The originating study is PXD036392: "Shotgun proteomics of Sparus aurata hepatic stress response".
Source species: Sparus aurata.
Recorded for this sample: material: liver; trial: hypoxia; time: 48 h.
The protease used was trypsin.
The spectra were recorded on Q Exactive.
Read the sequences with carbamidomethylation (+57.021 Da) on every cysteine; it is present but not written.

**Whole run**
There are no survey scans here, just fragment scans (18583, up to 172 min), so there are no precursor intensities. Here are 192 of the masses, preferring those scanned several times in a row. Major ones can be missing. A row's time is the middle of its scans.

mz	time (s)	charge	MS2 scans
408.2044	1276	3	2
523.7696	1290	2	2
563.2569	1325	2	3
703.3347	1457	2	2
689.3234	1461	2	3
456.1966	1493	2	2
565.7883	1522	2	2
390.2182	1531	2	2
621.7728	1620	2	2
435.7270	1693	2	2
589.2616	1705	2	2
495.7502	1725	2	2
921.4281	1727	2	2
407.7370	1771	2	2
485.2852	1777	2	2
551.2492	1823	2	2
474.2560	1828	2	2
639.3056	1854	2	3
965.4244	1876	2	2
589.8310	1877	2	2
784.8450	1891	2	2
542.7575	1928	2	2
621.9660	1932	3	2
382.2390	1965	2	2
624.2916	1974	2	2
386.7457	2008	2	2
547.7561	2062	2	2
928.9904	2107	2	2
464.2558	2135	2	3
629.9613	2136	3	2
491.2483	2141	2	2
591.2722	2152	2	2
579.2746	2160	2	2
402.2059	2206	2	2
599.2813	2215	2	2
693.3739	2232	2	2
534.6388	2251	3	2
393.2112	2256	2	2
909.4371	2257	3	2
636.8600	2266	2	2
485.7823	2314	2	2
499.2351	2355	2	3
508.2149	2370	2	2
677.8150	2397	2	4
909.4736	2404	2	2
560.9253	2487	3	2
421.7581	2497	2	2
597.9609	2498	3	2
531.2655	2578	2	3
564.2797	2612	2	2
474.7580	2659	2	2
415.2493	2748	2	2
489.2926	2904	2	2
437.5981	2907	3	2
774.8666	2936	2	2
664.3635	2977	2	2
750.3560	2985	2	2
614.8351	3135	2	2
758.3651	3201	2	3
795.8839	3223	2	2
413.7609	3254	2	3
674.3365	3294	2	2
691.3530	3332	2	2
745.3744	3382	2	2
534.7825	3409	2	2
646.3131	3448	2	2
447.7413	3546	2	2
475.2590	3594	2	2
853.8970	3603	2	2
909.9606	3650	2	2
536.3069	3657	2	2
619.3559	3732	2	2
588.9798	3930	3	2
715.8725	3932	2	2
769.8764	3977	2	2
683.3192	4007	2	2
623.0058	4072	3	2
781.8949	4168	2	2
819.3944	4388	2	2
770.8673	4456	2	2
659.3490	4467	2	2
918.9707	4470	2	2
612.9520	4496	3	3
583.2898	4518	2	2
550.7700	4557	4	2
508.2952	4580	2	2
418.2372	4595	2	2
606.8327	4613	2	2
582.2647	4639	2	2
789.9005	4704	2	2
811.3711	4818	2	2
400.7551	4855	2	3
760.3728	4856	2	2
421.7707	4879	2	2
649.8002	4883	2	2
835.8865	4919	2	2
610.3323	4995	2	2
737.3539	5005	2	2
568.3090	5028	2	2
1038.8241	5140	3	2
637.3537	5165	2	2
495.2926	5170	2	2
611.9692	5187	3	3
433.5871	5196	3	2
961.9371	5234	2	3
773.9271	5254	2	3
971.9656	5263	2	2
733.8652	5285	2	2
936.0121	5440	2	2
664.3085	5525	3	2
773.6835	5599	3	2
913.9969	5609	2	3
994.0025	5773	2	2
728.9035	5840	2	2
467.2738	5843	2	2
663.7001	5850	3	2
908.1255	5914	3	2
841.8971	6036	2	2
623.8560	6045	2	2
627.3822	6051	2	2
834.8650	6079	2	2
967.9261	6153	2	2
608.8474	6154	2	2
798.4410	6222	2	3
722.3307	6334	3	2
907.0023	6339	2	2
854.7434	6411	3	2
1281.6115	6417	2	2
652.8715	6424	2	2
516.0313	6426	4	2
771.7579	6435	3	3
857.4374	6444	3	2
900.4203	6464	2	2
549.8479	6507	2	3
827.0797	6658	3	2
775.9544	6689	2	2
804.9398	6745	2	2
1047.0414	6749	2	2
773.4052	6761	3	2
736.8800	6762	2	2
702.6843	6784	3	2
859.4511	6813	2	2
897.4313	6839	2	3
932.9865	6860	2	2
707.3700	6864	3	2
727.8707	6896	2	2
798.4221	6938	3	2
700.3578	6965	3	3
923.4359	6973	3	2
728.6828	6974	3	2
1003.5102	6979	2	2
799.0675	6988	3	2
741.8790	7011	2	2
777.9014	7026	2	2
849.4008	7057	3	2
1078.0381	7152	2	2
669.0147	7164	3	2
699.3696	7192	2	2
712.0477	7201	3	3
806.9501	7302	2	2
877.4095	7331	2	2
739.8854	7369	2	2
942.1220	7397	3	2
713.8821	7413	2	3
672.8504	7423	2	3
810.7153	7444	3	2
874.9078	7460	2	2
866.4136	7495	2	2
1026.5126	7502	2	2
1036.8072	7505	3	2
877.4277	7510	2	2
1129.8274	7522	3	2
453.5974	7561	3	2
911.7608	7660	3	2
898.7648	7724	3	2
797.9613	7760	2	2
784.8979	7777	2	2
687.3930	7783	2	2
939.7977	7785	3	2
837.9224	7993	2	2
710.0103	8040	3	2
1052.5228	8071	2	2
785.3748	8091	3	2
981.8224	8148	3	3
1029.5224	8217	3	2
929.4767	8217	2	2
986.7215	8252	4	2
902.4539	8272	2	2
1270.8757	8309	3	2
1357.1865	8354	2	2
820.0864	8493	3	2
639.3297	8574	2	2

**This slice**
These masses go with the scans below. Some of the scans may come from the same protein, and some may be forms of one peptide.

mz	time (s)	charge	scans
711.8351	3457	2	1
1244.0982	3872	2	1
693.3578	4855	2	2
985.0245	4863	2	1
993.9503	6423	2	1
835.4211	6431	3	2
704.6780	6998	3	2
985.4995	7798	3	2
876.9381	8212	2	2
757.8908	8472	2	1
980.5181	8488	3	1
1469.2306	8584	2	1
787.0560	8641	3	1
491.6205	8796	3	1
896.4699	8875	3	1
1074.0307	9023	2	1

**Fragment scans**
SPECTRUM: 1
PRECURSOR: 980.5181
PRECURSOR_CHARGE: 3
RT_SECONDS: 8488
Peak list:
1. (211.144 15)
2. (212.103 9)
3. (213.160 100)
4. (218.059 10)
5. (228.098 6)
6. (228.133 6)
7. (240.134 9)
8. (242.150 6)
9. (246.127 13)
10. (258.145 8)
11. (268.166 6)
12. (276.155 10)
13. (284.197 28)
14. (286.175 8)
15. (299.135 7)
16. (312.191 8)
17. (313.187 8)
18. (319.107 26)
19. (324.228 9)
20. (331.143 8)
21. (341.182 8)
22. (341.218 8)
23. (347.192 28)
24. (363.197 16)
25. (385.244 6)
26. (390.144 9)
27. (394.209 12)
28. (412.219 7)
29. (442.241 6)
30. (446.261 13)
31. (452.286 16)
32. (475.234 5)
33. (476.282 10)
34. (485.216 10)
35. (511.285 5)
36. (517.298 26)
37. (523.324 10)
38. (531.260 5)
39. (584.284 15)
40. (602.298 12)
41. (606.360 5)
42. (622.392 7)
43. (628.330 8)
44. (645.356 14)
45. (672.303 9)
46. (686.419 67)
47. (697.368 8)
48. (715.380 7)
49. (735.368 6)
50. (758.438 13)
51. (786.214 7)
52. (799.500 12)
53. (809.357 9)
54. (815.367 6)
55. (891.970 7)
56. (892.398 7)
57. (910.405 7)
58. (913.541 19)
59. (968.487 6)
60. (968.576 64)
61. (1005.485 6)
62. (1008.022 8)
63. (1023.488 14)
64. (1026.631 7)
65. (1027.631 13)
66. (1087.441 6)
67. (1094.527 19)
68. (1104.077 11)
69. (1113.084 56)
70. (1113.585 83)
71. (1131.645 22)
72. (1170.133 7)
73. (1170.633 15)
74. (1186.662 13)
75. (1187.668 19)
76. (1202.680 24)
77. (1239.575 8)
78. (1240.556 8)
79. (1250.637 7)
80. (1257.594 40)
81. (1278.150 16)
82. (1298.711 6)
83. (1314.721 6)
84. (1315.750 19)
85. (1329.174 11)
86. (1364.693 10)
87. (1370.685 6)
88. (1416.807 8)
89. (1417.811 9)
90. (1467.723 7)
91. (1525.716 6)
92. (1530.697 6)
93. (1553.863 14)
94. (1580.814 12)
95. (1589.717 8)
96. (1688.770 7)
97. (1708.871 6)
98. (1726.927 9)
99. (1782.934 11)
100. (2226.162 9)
Annotated peaks: internal IP (211.144); b2 (213.160); internal GC (218.059); internal LQ (242.150); y2-H2O (258.145); internal LAT-H2O (268.166); y2 (276.155); b3 (284.197); internal LAT (286.175); internal PLT (312.191); internal LQA (313.187); internal TGC (319.107); internal IPL (324.228); internal GCI (331.143); y3 (347.192); b4 (385.244); internal ATGC (390.144); y4 (446.261); internal PILQ (452.286); y9-NH3 2+ (476.282); y5 (517.298); internal PILQA (523.324); b6-H2O (584.284); b6 (602.298); internal PILQAV (622.392); y6-NH3 (628.330); y6 (645.356); b7-H2O (697.368); b7 (715.380); y7 (758.438); y17 2+ (891.970); y9 (968.576); y19 2+ (1008.022); y21-H2O 2+ (1104.077); y21 2+ (1113.084); y21 2+ isotope (1113.585); y10 (1131.645); y11 (1202.680); y24 2+ (1278.150); y12 (1315.750); y13 (1416.807); y13 isotope (1417.811); y14 (1553.863); y17 (1782.934)
Proposed peptide: VLATGCIPLTMGGDHTIAYPILQAVAEK (0.99)
Source protein: Agmatinase (putative) (AGMAT, A0A671TGI2)
Likely also present: VSGWGNTM[Oxidation]SSVSGDQLQCLNIPILSTR, 3+, precursor 979.48. Ions: y3 (363.197); y6 (686.419); y7 (799.500); y8 (913.541); y9 (1026.631); y10 (1186.662); y11 (1314.721)

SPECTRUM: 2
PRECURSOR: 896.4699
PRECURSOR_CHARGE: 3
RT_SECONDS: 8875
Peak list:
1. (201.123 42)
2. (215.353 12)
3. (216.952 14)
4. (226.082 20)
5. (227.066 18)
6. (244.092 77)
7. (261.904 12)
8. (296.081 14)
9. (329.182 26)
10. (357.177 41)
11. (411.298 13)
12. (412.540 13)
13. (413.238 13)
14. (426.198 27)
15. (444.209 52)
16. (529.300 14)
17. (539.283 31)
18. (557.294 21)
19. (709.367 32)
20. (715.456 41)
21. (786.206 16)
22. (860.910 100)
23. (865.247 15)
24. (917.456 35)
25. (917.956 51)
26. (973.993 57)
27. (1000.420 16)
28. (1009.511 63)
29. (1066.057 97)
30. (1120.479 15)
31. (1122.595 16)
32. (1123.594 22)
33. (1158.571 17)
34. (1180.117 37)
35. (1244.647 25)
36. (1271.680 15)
Annotated peaks: b2 (201.123); internal QD (244.092); b3 (329.182); internal LQD (357.177); internal IIAI (411.298); internal DIIA (413.238); b4-H2O (426.198); b4 (444.209); a5 (529.300); b5-H2O (539.283); b5 (557.294); y12 2+ (709.367); y6 (715.456); y15 2+ (860.910); y16 2+ (917.456); y16 2+ isotope (917.956); y17 2+ (973.993); y18 2+ (1009.511); y19 2+ (1066.057); y20 2+ (1122.595); y10-NH3 (1158.571); y21 2+ (1180.117)
Proposed peptide: SLQDIIAILGMDELSEEDRLTVAR (0.90)
Source protein: ATP synthase subunit beta (ATP5F1B, A0A671YXY2)

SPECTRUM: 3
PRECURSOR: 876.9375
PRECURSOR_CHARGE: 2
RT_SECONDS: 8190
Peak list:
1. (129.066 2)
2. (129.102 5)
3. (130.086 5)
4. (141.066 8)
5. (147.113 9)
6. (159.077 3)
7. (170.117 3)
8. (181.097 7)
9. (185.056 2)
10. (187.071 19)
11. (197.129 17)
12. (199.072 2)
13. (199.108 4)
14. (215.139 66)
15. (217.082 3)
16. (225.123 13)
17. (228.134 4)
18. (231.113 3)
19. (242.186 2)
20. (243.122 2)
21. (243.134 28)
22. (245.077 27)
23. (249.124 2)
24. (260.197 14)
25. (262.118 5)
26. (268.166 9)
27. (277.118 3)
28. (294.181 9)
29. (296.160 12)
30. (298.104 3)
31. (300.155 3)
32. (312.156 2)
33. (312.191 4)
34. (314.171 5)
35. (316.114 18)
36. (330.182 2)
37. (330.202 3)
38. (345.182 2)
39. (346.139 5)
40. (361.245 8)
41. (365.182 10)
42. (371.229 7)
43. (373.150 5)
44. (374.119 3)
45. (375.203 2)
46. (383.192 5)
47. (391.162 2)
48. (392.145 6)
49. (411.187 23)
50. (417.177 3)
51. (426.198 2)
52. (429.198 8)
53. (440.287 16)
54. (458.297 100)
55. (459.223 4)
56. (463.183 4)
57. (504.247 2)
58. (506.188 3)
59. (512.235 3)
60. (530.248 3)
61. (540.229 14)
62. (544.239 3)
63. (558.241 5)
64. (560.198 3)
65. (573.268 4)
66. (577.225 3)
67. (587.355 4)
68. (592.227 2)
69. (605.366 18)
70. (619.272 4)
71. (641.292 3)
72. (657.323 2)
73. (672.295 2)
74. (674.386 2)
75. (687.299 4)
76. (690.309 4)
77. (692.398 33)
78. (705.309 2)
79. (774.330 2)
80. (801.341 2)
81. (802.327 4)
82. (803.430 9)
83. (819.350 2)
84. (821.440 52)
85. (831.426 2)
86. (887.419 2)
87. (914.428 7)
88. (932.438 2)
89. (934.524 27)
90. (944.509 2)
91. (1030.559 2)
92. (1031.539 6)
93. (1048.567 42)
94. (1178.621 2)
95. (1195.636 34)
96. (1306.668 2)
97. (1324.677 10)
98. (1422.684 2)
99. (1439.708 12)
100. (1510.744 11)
Annotated peaks: y1-H2O (129.102); y1-NH3 (130.086); y1 (147.113); internal AD-CO (159.077); internal PT-H2O (181.097); internal AD (187.071); internal ES-H2O (199.072); internal PT (199.108); a2 (215.139); internal ES (217.082); b2-H2O (225.123); internal NI (228.134); y2-H2O (242.186); b2 (243.134); internal DE (245.077); internal EF-CO (249.124); y2 (260.197); internal FN (262.118); internal EF (277.118); internal PTL-H2O (294.181); b3-H2O (296.160); internal ADE-H2O (298.104); internal LAD (300.155); internal PTL (312.191); b3 (314.171); internal ADE (316.114); y3 (361.245); internal EFN-H2O (373.150); internal FNI (375.203); internal EFN (391.162); internal DEF (392.145); b4-H2O (411.187); b4 (429.198); y4-H2O (440.287); y4 (458.297); internal ADEF (463.183); internal EFNI (504.247); internal DEFN (506.188); a5 (530.248); b5-H2O (540.229); b5 (558.241); y5-H2O (587.355); y5 (605.366); y6-H2O (674.386); b6-H2O (687.299); y6 (692.398); b6 (705.309); b7-H2O (801.341); b7-NH3 (802.327); y7-H2O (803.430); b7 (819.350); y7 (821.440); b8-H2O (914.428); b8 (932.438); y8 (934.524); y9-H2O (1030.559); y9-NH3 (1031.539); y9 (1048.567); y10 (1195.636); y11-H2O (1306.668); y11 (1324.677); y12-NH3 (1422.684); y12 (1439.708); y13 (1510.744)
Proposed peptide: ELADEFNIESFPTLK (0.99)
Source protein: Protein disulfide-isomerase (LOC115582785, A0A671XF93)

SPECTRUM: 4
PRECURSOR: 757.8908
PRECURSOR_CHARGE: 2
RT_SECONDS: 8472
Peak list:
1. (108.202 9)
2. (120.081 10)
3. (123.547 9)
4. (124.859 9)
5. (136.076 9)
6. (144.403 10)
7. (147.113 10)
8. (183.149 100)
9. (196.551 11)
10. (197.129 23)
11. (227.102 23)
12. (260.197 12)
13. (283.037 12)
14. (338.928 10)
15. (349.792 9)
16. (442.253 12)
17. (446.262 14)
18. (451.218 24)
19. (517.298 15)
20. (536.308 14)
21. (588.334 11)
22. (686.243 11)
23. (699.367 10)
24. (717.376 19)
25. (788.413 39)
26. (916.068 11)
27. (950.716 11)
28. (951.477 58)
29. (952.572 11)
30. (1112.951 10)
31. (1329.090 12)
Annotated peaks: immonium Y (136.076); y1 (147.113); a2 (197.129); internal EP (227.102); y2 (260.197); y4 (446.262); b4 (451.218); y5 (517.298); y6 (588.334); y7-H2O (699.367); y7 (717.376); y8 (788.413); y9 (951.477)
Proposed peptide: [Gln->pyro-Glu]-QLEPIYAEAAGELK (0.99)
Source protein: Protein disulfide-isomerase (LOC115582785, A0A671XF93)

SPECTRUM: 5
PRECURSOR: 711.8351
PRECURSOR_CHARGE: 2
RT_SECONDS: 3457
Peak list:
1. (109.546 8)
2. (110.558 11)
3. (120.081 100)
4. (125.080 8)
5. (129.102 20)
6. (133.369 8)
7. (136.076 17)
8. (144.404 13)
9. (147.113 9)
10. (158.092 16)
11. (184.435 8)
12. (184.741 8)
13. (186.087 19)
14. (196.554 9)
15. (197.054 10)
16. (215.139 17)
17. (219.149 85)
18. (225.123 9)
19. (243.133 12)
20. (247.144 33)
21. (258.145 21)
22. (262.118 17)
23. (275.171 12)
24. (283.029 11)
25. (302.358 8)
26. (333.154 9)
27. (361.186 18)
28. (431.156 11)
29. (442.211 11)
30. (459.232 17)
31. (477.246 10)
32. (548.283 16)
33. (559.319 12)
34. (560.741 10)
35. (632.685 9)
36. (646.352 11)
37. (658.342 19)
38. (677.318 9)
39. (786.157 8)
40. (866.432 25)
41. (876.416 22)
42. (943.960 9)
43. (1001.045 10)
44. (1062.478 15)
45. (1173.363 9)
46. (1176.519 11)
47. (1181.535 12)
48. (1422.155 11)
Annotated peaks: immonium F (120.081); y1-H2O (129.102); y1 (147.113); internal NA-CO (158.092); internal NA (186.087); a2 (219.149); b2 (247.144); y2-NH3 (258.145); internal FN (262.118); y2 (275.171); internal FNA (333.154); b3 (361.186); y3-H2O (459.232); y3 (477.246); y4 (548.283); y5 (677.318); y7 (876.416); y9 (1062.478); y10 (1176.519)
Proposed peptide: VFNADAQEAW[Oxidation]QK (0.90)
Source protein: Ba1 globin, like (HBE1, A0A671UR14)

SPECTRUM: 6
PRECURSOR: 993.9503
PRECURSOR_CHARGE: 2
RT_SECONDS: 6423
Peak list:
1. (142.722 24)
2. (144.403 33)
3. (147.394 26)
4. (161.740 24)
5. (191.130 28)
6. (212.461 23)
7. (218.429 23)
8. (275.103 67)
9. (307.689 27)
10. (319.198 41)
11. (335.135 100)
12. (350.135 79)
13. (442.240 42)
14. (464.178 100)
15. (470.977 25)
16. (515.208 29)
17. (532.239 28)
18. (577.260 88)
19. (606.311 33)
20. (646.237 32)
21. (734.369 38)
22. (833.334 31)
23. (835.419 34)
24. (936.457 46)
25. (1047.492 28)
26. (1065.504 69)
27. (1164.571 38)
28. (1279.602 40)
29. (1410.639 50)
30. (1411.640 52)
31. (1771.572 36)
Annotated peaks: b2-H2O (275.103); y3 (319.198); internal YGN (335.135); b3 (350.135); b4 (464.178); b5 (577.260); y6 (606.311); y8 (734.369); y9 (835.419); y10 (936.457); y11-H2O (1047.492); y11 (1065.504); y12 (1164.571); y13 (1279.602); y14 (1410.639); y14 isotope (1411.640)
Proposed peptide: [Acetyl]-SYGNIMDVETTGASAETAK (0.99)
Source protein: Lysozyme g (lys, B2RFG5)

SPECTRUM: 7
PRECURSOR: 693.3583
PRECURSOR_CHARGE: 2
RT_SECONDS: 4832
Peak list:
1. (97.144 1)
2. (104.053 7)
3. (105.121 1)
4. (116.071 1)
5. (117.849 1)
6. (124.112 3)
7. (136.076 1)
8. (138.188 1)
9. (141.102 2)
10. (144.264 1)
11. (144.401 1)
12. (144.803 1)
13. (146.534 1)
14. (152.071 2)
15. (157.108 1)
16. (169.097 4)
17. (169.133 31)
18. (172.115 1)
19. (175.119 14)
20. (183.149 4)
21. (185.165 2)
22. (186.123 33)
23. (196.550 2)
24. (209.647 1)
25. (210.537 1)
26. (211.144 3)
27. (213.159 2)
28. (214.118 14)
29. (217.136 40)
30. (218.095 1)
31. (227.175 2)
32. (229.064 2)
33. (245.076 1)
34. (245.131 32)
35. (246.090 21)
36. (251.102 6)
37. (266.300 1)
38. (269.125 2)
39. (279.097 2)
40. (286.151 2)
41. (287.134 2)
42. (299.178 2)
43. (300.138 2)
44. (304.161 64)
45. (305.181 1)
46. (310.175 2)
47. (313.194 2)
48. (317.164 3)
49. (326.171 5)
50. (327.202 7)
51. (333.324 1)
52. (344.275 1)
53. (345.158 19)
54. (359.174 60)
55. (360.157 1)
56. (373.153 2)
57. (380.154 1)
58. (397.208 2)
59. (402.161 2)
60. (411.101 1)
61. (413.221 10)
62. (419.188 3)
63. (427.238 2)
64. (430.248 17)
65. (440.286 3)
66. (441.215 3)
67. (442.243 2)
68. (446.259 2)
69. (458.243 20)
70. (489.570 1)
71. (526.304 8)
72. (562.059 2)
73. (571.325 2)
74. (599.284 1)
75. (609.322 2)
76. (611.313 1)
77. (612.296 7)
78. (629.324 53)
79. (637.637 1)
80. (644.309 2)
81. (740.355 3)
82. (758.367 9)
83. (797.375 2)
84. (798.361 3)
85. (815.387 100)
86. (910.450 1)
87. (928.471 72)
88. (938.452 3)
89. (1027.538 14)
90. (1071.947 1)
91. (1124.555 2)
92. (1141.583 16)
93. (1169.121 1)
Annotated peaks: immonium M (104.053); y1-H2O (157.108); y1 (175.119); internal PI-CO (183.149); internal VI-CO (185.165); internal NV-CO (186.123); internal PI (211.144); internal VI (213.159); internal NV (214.118); a2 (217.136); internal MN-CO (218.095); internal DE (245.076); b2 (245.131); internal MN (246.090); y2-H2O (286.151); y2-NH3 (287.134); y2 (304.161); internal PID (326.171); internal NVI (327.202); internal MNV (345.158); b3 (359.174); internal IGEP (397.208); y3-NH3 (402.161); y3 (419.188); a4 (430.248); b4-NH3 (441.215); b4 (458.243); b5 (571.325); y5-NH3 (612.296); y5 (629.324); y6 (758.367); y7-H2O (797.375); y7-NH3 (798.361); y7 (815.387); y8 (928.471); y9 (1027.538); y10-NH3 (1124.555); y10 (1141.583)
Proposed peptide: IMNVIGEPIDER (0.99)
Source protein: ATP synthase subunit beta (ATP5F1B, A0A671YXY2)

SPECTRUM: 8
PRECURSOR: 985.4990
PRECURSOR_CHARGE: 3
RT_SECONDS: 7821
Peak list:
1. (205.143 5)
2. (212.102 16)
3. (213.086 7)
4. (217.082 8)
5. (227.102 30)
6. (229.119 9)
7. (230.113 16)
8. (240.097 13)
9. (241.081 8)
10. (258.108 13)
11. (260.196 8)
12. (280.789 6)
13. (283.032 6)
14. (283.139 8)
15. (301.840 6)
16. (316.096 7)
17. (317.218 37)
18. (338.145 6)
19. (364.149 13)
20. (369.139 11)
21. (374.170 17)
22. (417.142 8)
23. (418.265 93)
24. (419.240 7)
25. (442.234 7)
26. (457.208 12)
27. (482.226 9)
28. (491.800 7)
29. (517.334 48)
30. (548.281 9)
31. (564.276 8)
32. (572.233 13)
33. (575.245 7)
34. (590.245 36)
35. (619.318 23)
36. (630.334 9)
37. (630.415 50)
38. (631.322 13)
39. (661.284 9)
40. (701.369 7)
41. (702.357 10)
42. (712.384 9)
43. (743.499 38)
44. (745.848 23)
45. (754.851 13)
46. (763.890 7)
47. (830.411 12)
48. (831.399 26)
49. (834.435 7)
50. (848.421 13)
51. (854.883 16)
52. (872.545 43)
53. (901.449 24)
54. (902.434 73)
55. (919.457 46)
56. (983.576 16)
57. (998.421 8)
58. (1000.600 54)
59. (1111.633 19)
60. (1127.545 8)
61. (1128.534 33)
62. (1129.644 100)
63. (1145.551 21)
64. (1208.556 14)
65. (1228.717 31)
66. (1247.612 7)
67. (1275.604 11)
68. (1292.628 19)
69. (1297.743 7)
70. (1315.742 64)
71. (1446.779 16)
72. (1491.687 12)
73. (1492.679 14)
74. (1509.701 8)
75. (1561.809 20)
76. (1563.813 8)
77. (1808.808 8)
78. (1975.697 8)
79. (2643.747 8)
Annotated peaks: b2-H2O (212.102); b2-NH3 (213.086); internal TD (217.082); internal PE (227.102); internal VE (229.119); b2 (230.113); internal EQ-H2O (240.097); internal EQ (258.108); y2 (260.196); b3-H2O (283.139); y3 (317.218); internal HAE (338.145); internal FTD (364.149); internal PEF (374.170); y4 (418.265); internal APIH (419.240); y9-H2O 2+ (491.800); y5 (517.334); internal PIHAE (548.281); b11-H2O 2+ (564.276); internal PEFTD (590.245); internal PIHAEA (619.318); b6-H2O (630.334); y6 (630.415); b6-NH3 (631.322); b7-H2O (701.369); b7-NH3 (702.357); y7 (743.499); b14-H2O 2+ (745.848); b14 2+ (754.851); b8-H2O (830.411); b8-NH3 (831.399); b8 (848.421); b16-H2O 2+ (854.883); y8 (872.545); b9-H2O (901.449); b9-NH3 (902.434); b9 (919.457); y9-NH3 (983.576); y9 (1000.600); y10-H2O (1111.633); b11-H2O (1127.545); b11-NH3 (1128.534); y10 (1129.644); b11 (1145.551); y11 (1228.717); b12-NH3 (1275.604); b12 (1292.628); y12-H2O (1297.743); y12 (1315.742); y13 (1446.779); b14-NH3 (1491.687); b14-NH3 isotope (1492.679); y14 (1561.809); b17-NH3 (1808.808)
Proposed peptide: QTAPIHAEAPEFTDMSVEQEILVTGIK (0.99)
Source protein: ATP synthase subunit beta (ATP5F1B, A0A671YXY2)

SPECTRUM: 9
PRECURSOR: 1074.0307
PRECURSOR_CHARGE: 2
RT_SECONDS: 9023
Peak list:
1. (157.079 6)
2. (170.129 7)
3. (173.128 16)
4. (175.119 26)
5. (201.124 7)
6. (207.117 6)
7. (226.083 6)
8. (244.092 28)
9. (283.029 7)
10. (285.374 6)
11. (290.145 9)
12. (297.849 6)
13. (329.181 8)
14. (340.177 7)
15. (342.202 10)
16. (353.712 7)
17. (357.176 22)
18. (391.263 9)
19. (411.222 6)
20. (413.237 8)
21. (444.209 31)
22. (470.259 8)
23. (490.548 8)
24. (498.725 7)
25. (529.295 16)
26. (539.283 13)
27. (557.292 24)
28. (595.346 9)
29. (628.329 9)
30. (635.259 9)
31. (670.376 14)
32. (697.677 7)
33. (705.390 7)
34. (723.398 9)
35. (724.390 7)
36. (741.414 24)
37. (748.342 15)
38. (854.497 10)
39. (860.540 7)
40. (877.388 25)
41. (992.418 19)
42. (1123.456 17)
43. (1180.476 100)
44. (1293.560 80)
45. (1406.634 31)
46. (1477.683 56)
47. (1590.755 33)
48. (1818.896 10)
Against scan 2, the neutral mass is about 540.34 Da lighter. Recurring here: scan 2's b2, b3, b4 and b5. Shifted by that mass: that scan's y6 to 175.119 (y1 here).
Annotated peaks: a2 (173.128); y1 (175.119); b2 (201.124); internal QD (244.092); y2 (290.145); b3 (329.181); internal DII (342.202); internal LQD (357.176); internal DIIA (413.237); b4 (444.209); internal LQDI (470.259); a5 (529.295); b5-H2O (539.283); b5 (557.292); y5 (635.259); b6 (670.376); b7-H2O (723.398); b7-NH3 (724.390); b7 (741.414); y6 (748.342); b8 (854.497); y7 (877.388); y8 (992.418); y9 (1123.456); y10 (1180.476); y11 (1293.560); y12 (1406.634); y13 (1477.683); y14 (1590.755)
Proposed peptide: SLQDIIAILGMDELSEEDR (0.99)
Source protein: ATP synthase subunit beta (ATP5F1B, A0A671YXY2)

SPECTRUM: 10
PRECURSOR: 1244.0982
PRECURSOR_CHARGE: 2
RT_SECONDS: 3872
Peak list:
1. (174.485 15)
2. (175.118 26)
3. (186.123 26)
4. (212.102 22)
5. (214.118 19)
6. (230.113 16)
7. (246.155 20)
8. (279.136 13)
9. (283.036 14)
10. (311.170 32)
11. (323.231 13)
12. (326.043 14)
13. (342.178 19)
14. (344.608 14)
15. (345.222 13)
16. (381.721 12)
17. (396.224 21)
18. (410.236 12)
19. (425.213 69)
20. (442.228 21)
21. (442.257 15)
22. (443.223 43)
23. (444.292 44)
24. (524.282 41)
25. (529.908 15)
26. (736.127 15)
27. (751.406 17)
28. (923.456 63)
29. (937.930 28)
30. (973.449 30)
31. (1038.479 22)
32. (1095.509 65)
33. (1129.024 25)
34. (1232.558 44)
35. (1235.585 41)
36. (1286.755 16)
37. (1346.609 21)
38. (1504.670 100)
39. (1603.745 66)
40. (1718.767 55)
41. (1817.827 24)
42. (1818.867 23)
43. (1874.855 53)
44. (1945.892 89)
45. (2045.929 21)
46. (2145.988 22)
Annotated peaks: y1 (175.118); a2 (186.123); internal QT-H2O (212.102); b2 (214.118); internal QT (230.113); y2 (246.155); b3 (342.178); y3 (345.222); b4-H2O (425.213); b4 (443.223); y4 (444.292); b5-H2O (524.282); b8-H2O (751.406); y8 (923.456); y18 2+ (937.930); y19 2+ (973.449); y9 (1038.479); y10 (1095.509); y22-NH3 2+ (1129.024); y11 (1232.558); precursor-NH3 2+ (1235.585); y12 (1346.609); y14 (1504.670); y15 (1603.745); y16 (1718.767); y17 (1817.827); y18 (1874.855); y19 (1945.892); y21 (2145.988)
Proposed peptide: NVQTVAGVDVGTNHGDYSNDVVAR (0.99)
Source protein: Lysozyme g (lys, B2RFG5)

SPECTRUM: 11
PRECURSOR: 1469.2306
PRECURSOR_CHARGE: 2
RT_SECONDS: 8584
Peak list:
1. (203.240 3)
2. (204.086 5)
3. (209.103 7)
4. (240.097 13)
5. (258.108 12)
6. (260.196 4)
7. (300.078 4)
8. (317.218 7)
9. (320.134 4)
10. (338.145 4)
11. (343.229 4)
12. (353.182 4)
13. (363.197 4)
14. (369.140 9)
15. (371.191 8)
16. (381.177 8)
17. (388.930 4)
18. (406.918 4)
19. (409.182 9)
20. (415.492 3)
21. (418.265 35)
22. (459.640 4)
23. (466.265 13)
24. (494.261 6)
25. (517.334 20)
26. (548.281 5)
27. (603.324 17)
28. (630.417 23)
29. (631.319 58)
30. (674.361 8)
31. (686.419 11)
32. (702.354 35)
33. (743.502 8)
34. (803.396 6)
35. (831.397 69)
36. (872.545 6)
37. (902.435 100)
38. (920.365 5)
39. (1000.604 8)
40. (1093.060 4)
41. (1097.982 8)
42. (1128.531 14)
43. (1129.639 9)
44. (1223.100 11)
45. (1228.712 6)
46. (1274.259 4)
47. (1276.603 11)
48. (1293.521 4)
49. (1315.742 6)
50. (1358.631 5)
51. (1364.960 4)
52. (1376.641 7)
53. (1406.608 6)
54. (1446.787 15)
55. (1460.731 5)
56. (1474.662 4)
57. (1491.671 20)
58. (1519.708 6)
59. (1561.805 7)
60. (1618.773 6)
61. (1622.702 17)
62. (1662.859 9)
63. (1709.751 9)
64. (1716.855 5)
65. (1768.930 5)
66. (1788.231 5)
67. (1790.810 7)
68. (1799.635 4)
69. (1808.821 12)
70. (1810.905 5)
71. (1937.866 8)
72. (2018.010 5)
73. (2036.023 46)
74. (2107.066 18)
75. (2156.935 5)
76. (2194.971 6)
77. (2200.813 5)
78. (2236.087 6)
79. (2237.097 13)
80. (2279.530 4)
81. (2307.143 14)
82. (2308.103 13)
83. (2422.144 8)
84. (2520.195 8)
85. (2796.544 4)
Against scan 8, the neutral mass is about 17.03 Da lighter. The peaks in common include that scan's y7, y8, y9, y10, y11, y12, y13 and y14. Shifted by that mass: that scan's b8 to 831.397, b9 to 902.435, b11 to 1128.531.
Annotated peaks: internal HA (209.103); internal EQ-H2O (240.097); internal EQ (258.108); y2 (260.196); y3 (317.218); internal HAE-H2O (320.134); internal HAE (338.145); a4 (353.182); internal QEI (371.191); b4 (381.177); internal HAEA (409.182); y4 (418.265); a5 (466.265); b5 (494.261); y5 (517.334); internal PIHAE (548.281); a6 (603.324); y6 (630.417); b6 (631.319); a7 (674.361); b7 (702.354); y7 (743.502); b8 (831.397); y8 (872.545); b9 (902.435); y9 (1000.604); b20 2+ (1097.982); b11 (1128.531); y10 (1129.639); y11 (1228.712); y12 (1315.742); b13-H2O (1358.631); b13 (1376.641); y13 (1446.787); b14 (1491.671); y14 (1561.805); b15 (1622.702); y15 (1662.859); b16 (1709.751); b17-H2O (1790.810); b17 (1808.821); b18 (1937.866); y18-H2O (2018.010); y18 (2036.023); y19 (2107.066); b20 (2194.971); y20 (2236.087); y20 isotope (2237.097); y21 (2307.143); b23 (2520.195)
Proposed peptide: [Gln->pyro-Glu]-QTAPIHAEAPEFTDMSVEQEILVTGIK (0.99)
Source protein: ATP synthase subunit beta (ATP5F1B, A0A671YXY2)

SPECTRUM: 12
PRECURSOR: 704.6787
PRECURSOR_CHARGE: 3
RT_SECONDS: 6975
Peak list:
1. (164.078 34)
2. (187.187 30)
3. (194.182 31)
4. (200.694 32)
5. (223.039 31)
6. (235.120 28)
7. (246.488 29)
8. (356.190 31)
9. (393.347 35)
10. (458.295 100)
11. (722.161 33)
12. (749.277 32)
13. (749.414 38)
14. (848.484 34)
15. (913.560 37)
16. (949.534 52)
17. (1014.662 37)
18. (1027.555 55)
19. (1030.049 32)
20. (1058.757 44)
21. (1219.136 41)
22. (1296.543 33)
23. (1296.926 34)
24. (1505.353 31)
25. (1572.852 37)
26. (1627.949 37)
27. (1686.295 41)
Annotated peaks: y4 (458.295); b7 (749.277); y7 (749.414); y8 (848.484); y9 (949.534)
Proposed peptide: MDSTANEVESVTVSGFPTLK (0.90)
Source protein: Protein disulfide-isomerase (LOC115582785, A0A671XF93)

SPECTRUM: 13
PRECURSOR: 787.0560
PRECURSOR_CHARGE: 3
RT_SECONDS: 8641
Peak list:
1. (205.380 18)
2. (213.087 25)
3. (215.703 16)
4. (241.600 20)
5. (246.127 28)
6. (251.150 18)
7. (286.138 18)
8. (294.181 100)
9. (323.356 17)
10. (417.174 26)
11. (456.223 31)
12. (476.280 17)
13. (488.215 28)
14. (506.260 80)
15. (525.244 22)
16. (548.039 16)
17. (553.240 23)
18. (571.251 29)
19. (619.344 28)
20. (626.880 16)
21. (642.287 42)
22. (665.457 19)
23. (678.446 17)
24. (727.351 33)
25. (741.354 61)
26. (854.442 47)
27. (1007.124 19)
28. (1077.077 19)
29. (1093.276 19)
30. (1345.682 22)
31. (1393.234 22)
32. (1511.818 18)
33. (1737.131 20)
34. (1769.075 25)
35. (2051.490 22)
Annotated peaks: internal PD (213.087); internal HL (251.150); internal DAV (286.138); y2 (294.181); internal PGFD (417.174); b5 (456.223); internal PGFDA (488.215); y4 (506.260); b6-H2O (553.240); b6 (571.251); y5 (619.344); b7 (642.287); b8 (741.354); b9 (854.442); y12 (1345.682)
Proposed peptide: PGPGFDAVICLGNSFAHLPDFK (0.90)
Source protein: Glycine N-methyltransferase (GNMT, A0A671WPK4)

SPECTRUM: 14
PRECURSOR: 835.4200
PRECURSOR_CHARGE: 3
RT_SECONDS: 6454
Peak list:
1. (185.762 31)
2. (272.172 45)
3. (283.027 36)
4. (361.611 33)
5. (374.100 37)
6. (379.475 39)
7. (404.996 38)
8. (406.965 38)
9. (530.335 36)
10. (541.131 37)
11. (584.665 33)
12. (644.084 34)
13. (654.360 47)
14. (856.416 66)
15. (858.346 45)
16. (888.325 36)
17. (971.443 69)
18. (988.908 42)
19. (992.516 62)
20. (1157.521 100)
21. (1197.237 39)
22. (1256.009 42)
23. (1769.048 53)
Annotated peaks: y2 (272.172); y6 (654.360); y8 (856.416); y9 (971.443); b9 (992.516); y10 (1157.521)
Proposed peptide: ILHESGQVQIELWDSDDAPVPR (0.90)
Source protein: Glyoxylate reductase/hydroxypyruvate reductase (grhprb, A0A671UIE2)

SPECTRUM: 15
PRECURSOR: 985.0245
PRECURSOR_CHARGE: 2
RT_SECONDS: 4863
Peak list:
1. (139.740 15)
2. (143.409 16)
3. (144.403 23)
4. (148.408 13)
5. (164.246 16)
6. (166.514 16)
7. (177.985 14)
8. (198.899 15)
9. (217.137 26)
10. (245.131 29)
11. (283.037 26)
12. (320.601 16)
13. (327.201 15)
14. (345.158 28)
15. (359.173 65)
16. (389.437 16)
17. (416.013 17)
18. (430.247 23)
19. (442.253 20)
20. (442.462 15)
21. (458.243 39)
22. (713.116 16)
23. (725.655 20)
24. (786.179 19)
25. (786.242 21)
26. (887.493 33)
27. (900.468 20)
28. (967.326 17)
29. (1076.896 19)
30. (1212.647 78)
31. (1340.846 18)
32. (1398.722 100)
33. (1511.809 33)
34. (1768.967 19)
Against scan 7, this peptide measures about 583.33 Da heavier. Recurring here: scan 7's b2, b3 and b4. Moved by the same mass: that scan's y2 to 887.493 (y8 here), y5 to 1212.647 (y11 here), y7 to 1398.722 (y13 here), y8 to 1511.809 (y14 here).
Annotated peaks: a2 (217.137); b2 (245.131); internal NVI (327.201); internal MNV (345.158); b3 (359.173); a4 (430.247); b4 (458.243); y8 (887.493); y11 (1212.647); y13 (1398.722); y14 (1511.809)
Proposed peptide: IMNVIGEPIDERGPISTK (0.90)
Source protein: ATP synthase subunit beta (ATP5F1B, A0A671YXY2)

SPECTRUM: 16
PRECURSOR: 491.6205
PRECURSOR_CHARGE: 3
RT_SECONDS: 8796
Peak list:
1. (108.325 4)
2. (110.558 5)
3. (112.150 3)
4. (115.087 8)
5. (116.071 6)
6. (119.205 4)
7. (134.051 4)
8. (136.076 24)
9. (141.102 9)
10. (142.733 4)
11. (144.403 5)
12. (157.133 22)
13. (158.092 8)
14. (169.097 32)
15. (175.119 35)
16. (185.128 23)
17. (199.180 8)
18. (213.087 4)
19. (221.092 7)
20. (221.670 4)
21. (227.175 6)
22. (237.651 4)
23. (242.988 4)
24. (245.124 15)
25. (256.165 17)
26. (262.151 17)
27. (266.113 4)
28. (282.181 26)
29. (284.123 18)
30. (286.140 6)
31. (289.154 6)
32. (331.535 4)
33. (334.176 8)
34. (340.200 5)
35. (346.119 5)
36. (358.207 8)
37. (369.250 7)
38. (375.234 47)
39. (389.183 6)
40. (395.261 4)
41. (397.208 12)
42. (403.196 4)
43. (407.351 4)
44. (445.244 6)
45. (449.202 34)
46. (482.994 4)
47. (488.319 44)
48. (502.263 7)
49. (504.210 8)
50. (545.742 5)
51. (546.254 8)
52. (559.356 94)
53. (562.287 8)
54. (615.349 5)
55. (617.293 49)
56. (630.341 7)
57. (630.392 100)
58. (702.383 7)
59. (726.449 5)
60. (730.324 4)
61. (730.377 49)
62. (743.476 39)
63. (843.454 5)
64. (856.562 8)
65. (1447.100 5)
Annotated peaks: immonium Y (136.076); internal PA-CO (141.102); internal AI-CO (157.133); y1-NH3 (158.092); internal PA (169.097); y1 (175.119); internal AI (185.128); internal II-CO (199.180); internal DP (213.087); b2 (221.092); internal II (227.175); y2-NH3 (245.124); internal IAA (256.165); y2 (262.151); internal PAI (282.181); internal DPA (284.123); internal GID (286.140); b3 (334.176); y3-NH3 (358.207); internal AIIA (369.250); y3 (375.234); internal IDPA (397.208); b4 (449.202); y4 (488.319); b5 (546.254); y5 (559.356); b6 (617.293); y6 (630.392); a7 (702.383); y7-NH3 (726.449); b7 (730.377); y7 (743.476); b8 (843.454); y8 (856.562)
Proposed peptide: YGIDPAIIAAIISR (0.99)
Source protein: Lysozyme g (lys, B2RFG5)

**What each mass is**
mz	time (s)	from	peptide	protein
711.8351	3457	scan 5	VFNADAQEAW[Oxidation]QK	HBE1
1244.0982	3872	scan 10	NVQTVAGVDVGTNHGDYSNDVVAR	lys
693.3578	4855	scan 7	IMNVIGEPIDER	ATP5F1B
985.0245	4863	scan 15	IMNVIGEPIDERGPISTK	ATP5F1B
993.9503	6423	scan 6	[Acetyl]-SYGNIMDVETTGASAETAK	lys
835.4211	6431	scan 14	ILHESGQVQIELWDSDDAPVPR	grhprb
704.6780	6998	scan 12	MDSTANEVESVTVSGFPTLK	Protein disulfide-isomerase (A0A671XF93)
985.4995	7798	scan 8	QTAPIHAEAPEFTDMSVEQEILVTGIK	ATP5F1B
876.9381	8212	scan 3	ELADEFNIESFPTLK	Protein disulfide-isomerase (A0A671XF93)
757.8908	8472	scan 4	[Gln->pyro-Glu]-QLEPIYAEAAGELK	Protein disulfide-isomerase (A0A671XF93)
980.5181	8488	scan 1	VLATGCIPLTMGGDHTIAYPILQAVAEK	AGMAT
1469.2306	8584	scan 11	[Gln->pyro-Glu]-QTAPIHAEAPEFTDMSVEQEILVTGIK	ATP5F1B
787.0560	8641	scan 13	PGPGFDAVICLGNSFAHLPDFK	GNMT
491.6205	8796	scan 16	YGIDPAIIAAIISR	lys
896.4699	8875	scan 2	SLQDIIAILGMDELSEEDRLTVAR	ATP5F1B
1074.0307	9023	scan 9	SLQDIIAILGMDELSEEDR	ATP5F1B

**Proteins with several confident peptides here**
- Scans 2, 7, 8, 9, 11 and 15: 5 peptides of ATP synthase subunit beta (ATP5F1B, A0A671YXY2). These scans cover residues 157-201 and 446-469 of its 541 residues.
- Scans 3, 4 and 12: 3 peptides of Protein disulfide-isomerase (LOC115582785, A0A671XF93). These scans cover residues 105-118, 136-150 and 473-492 of its 604 residues.
- Scans 6, 10 and 16: 3 peptides of Lysozyme g (lys, B2RFG5). These scans cover residues 2-20, 57-70 and 155-178 of its 188 residues.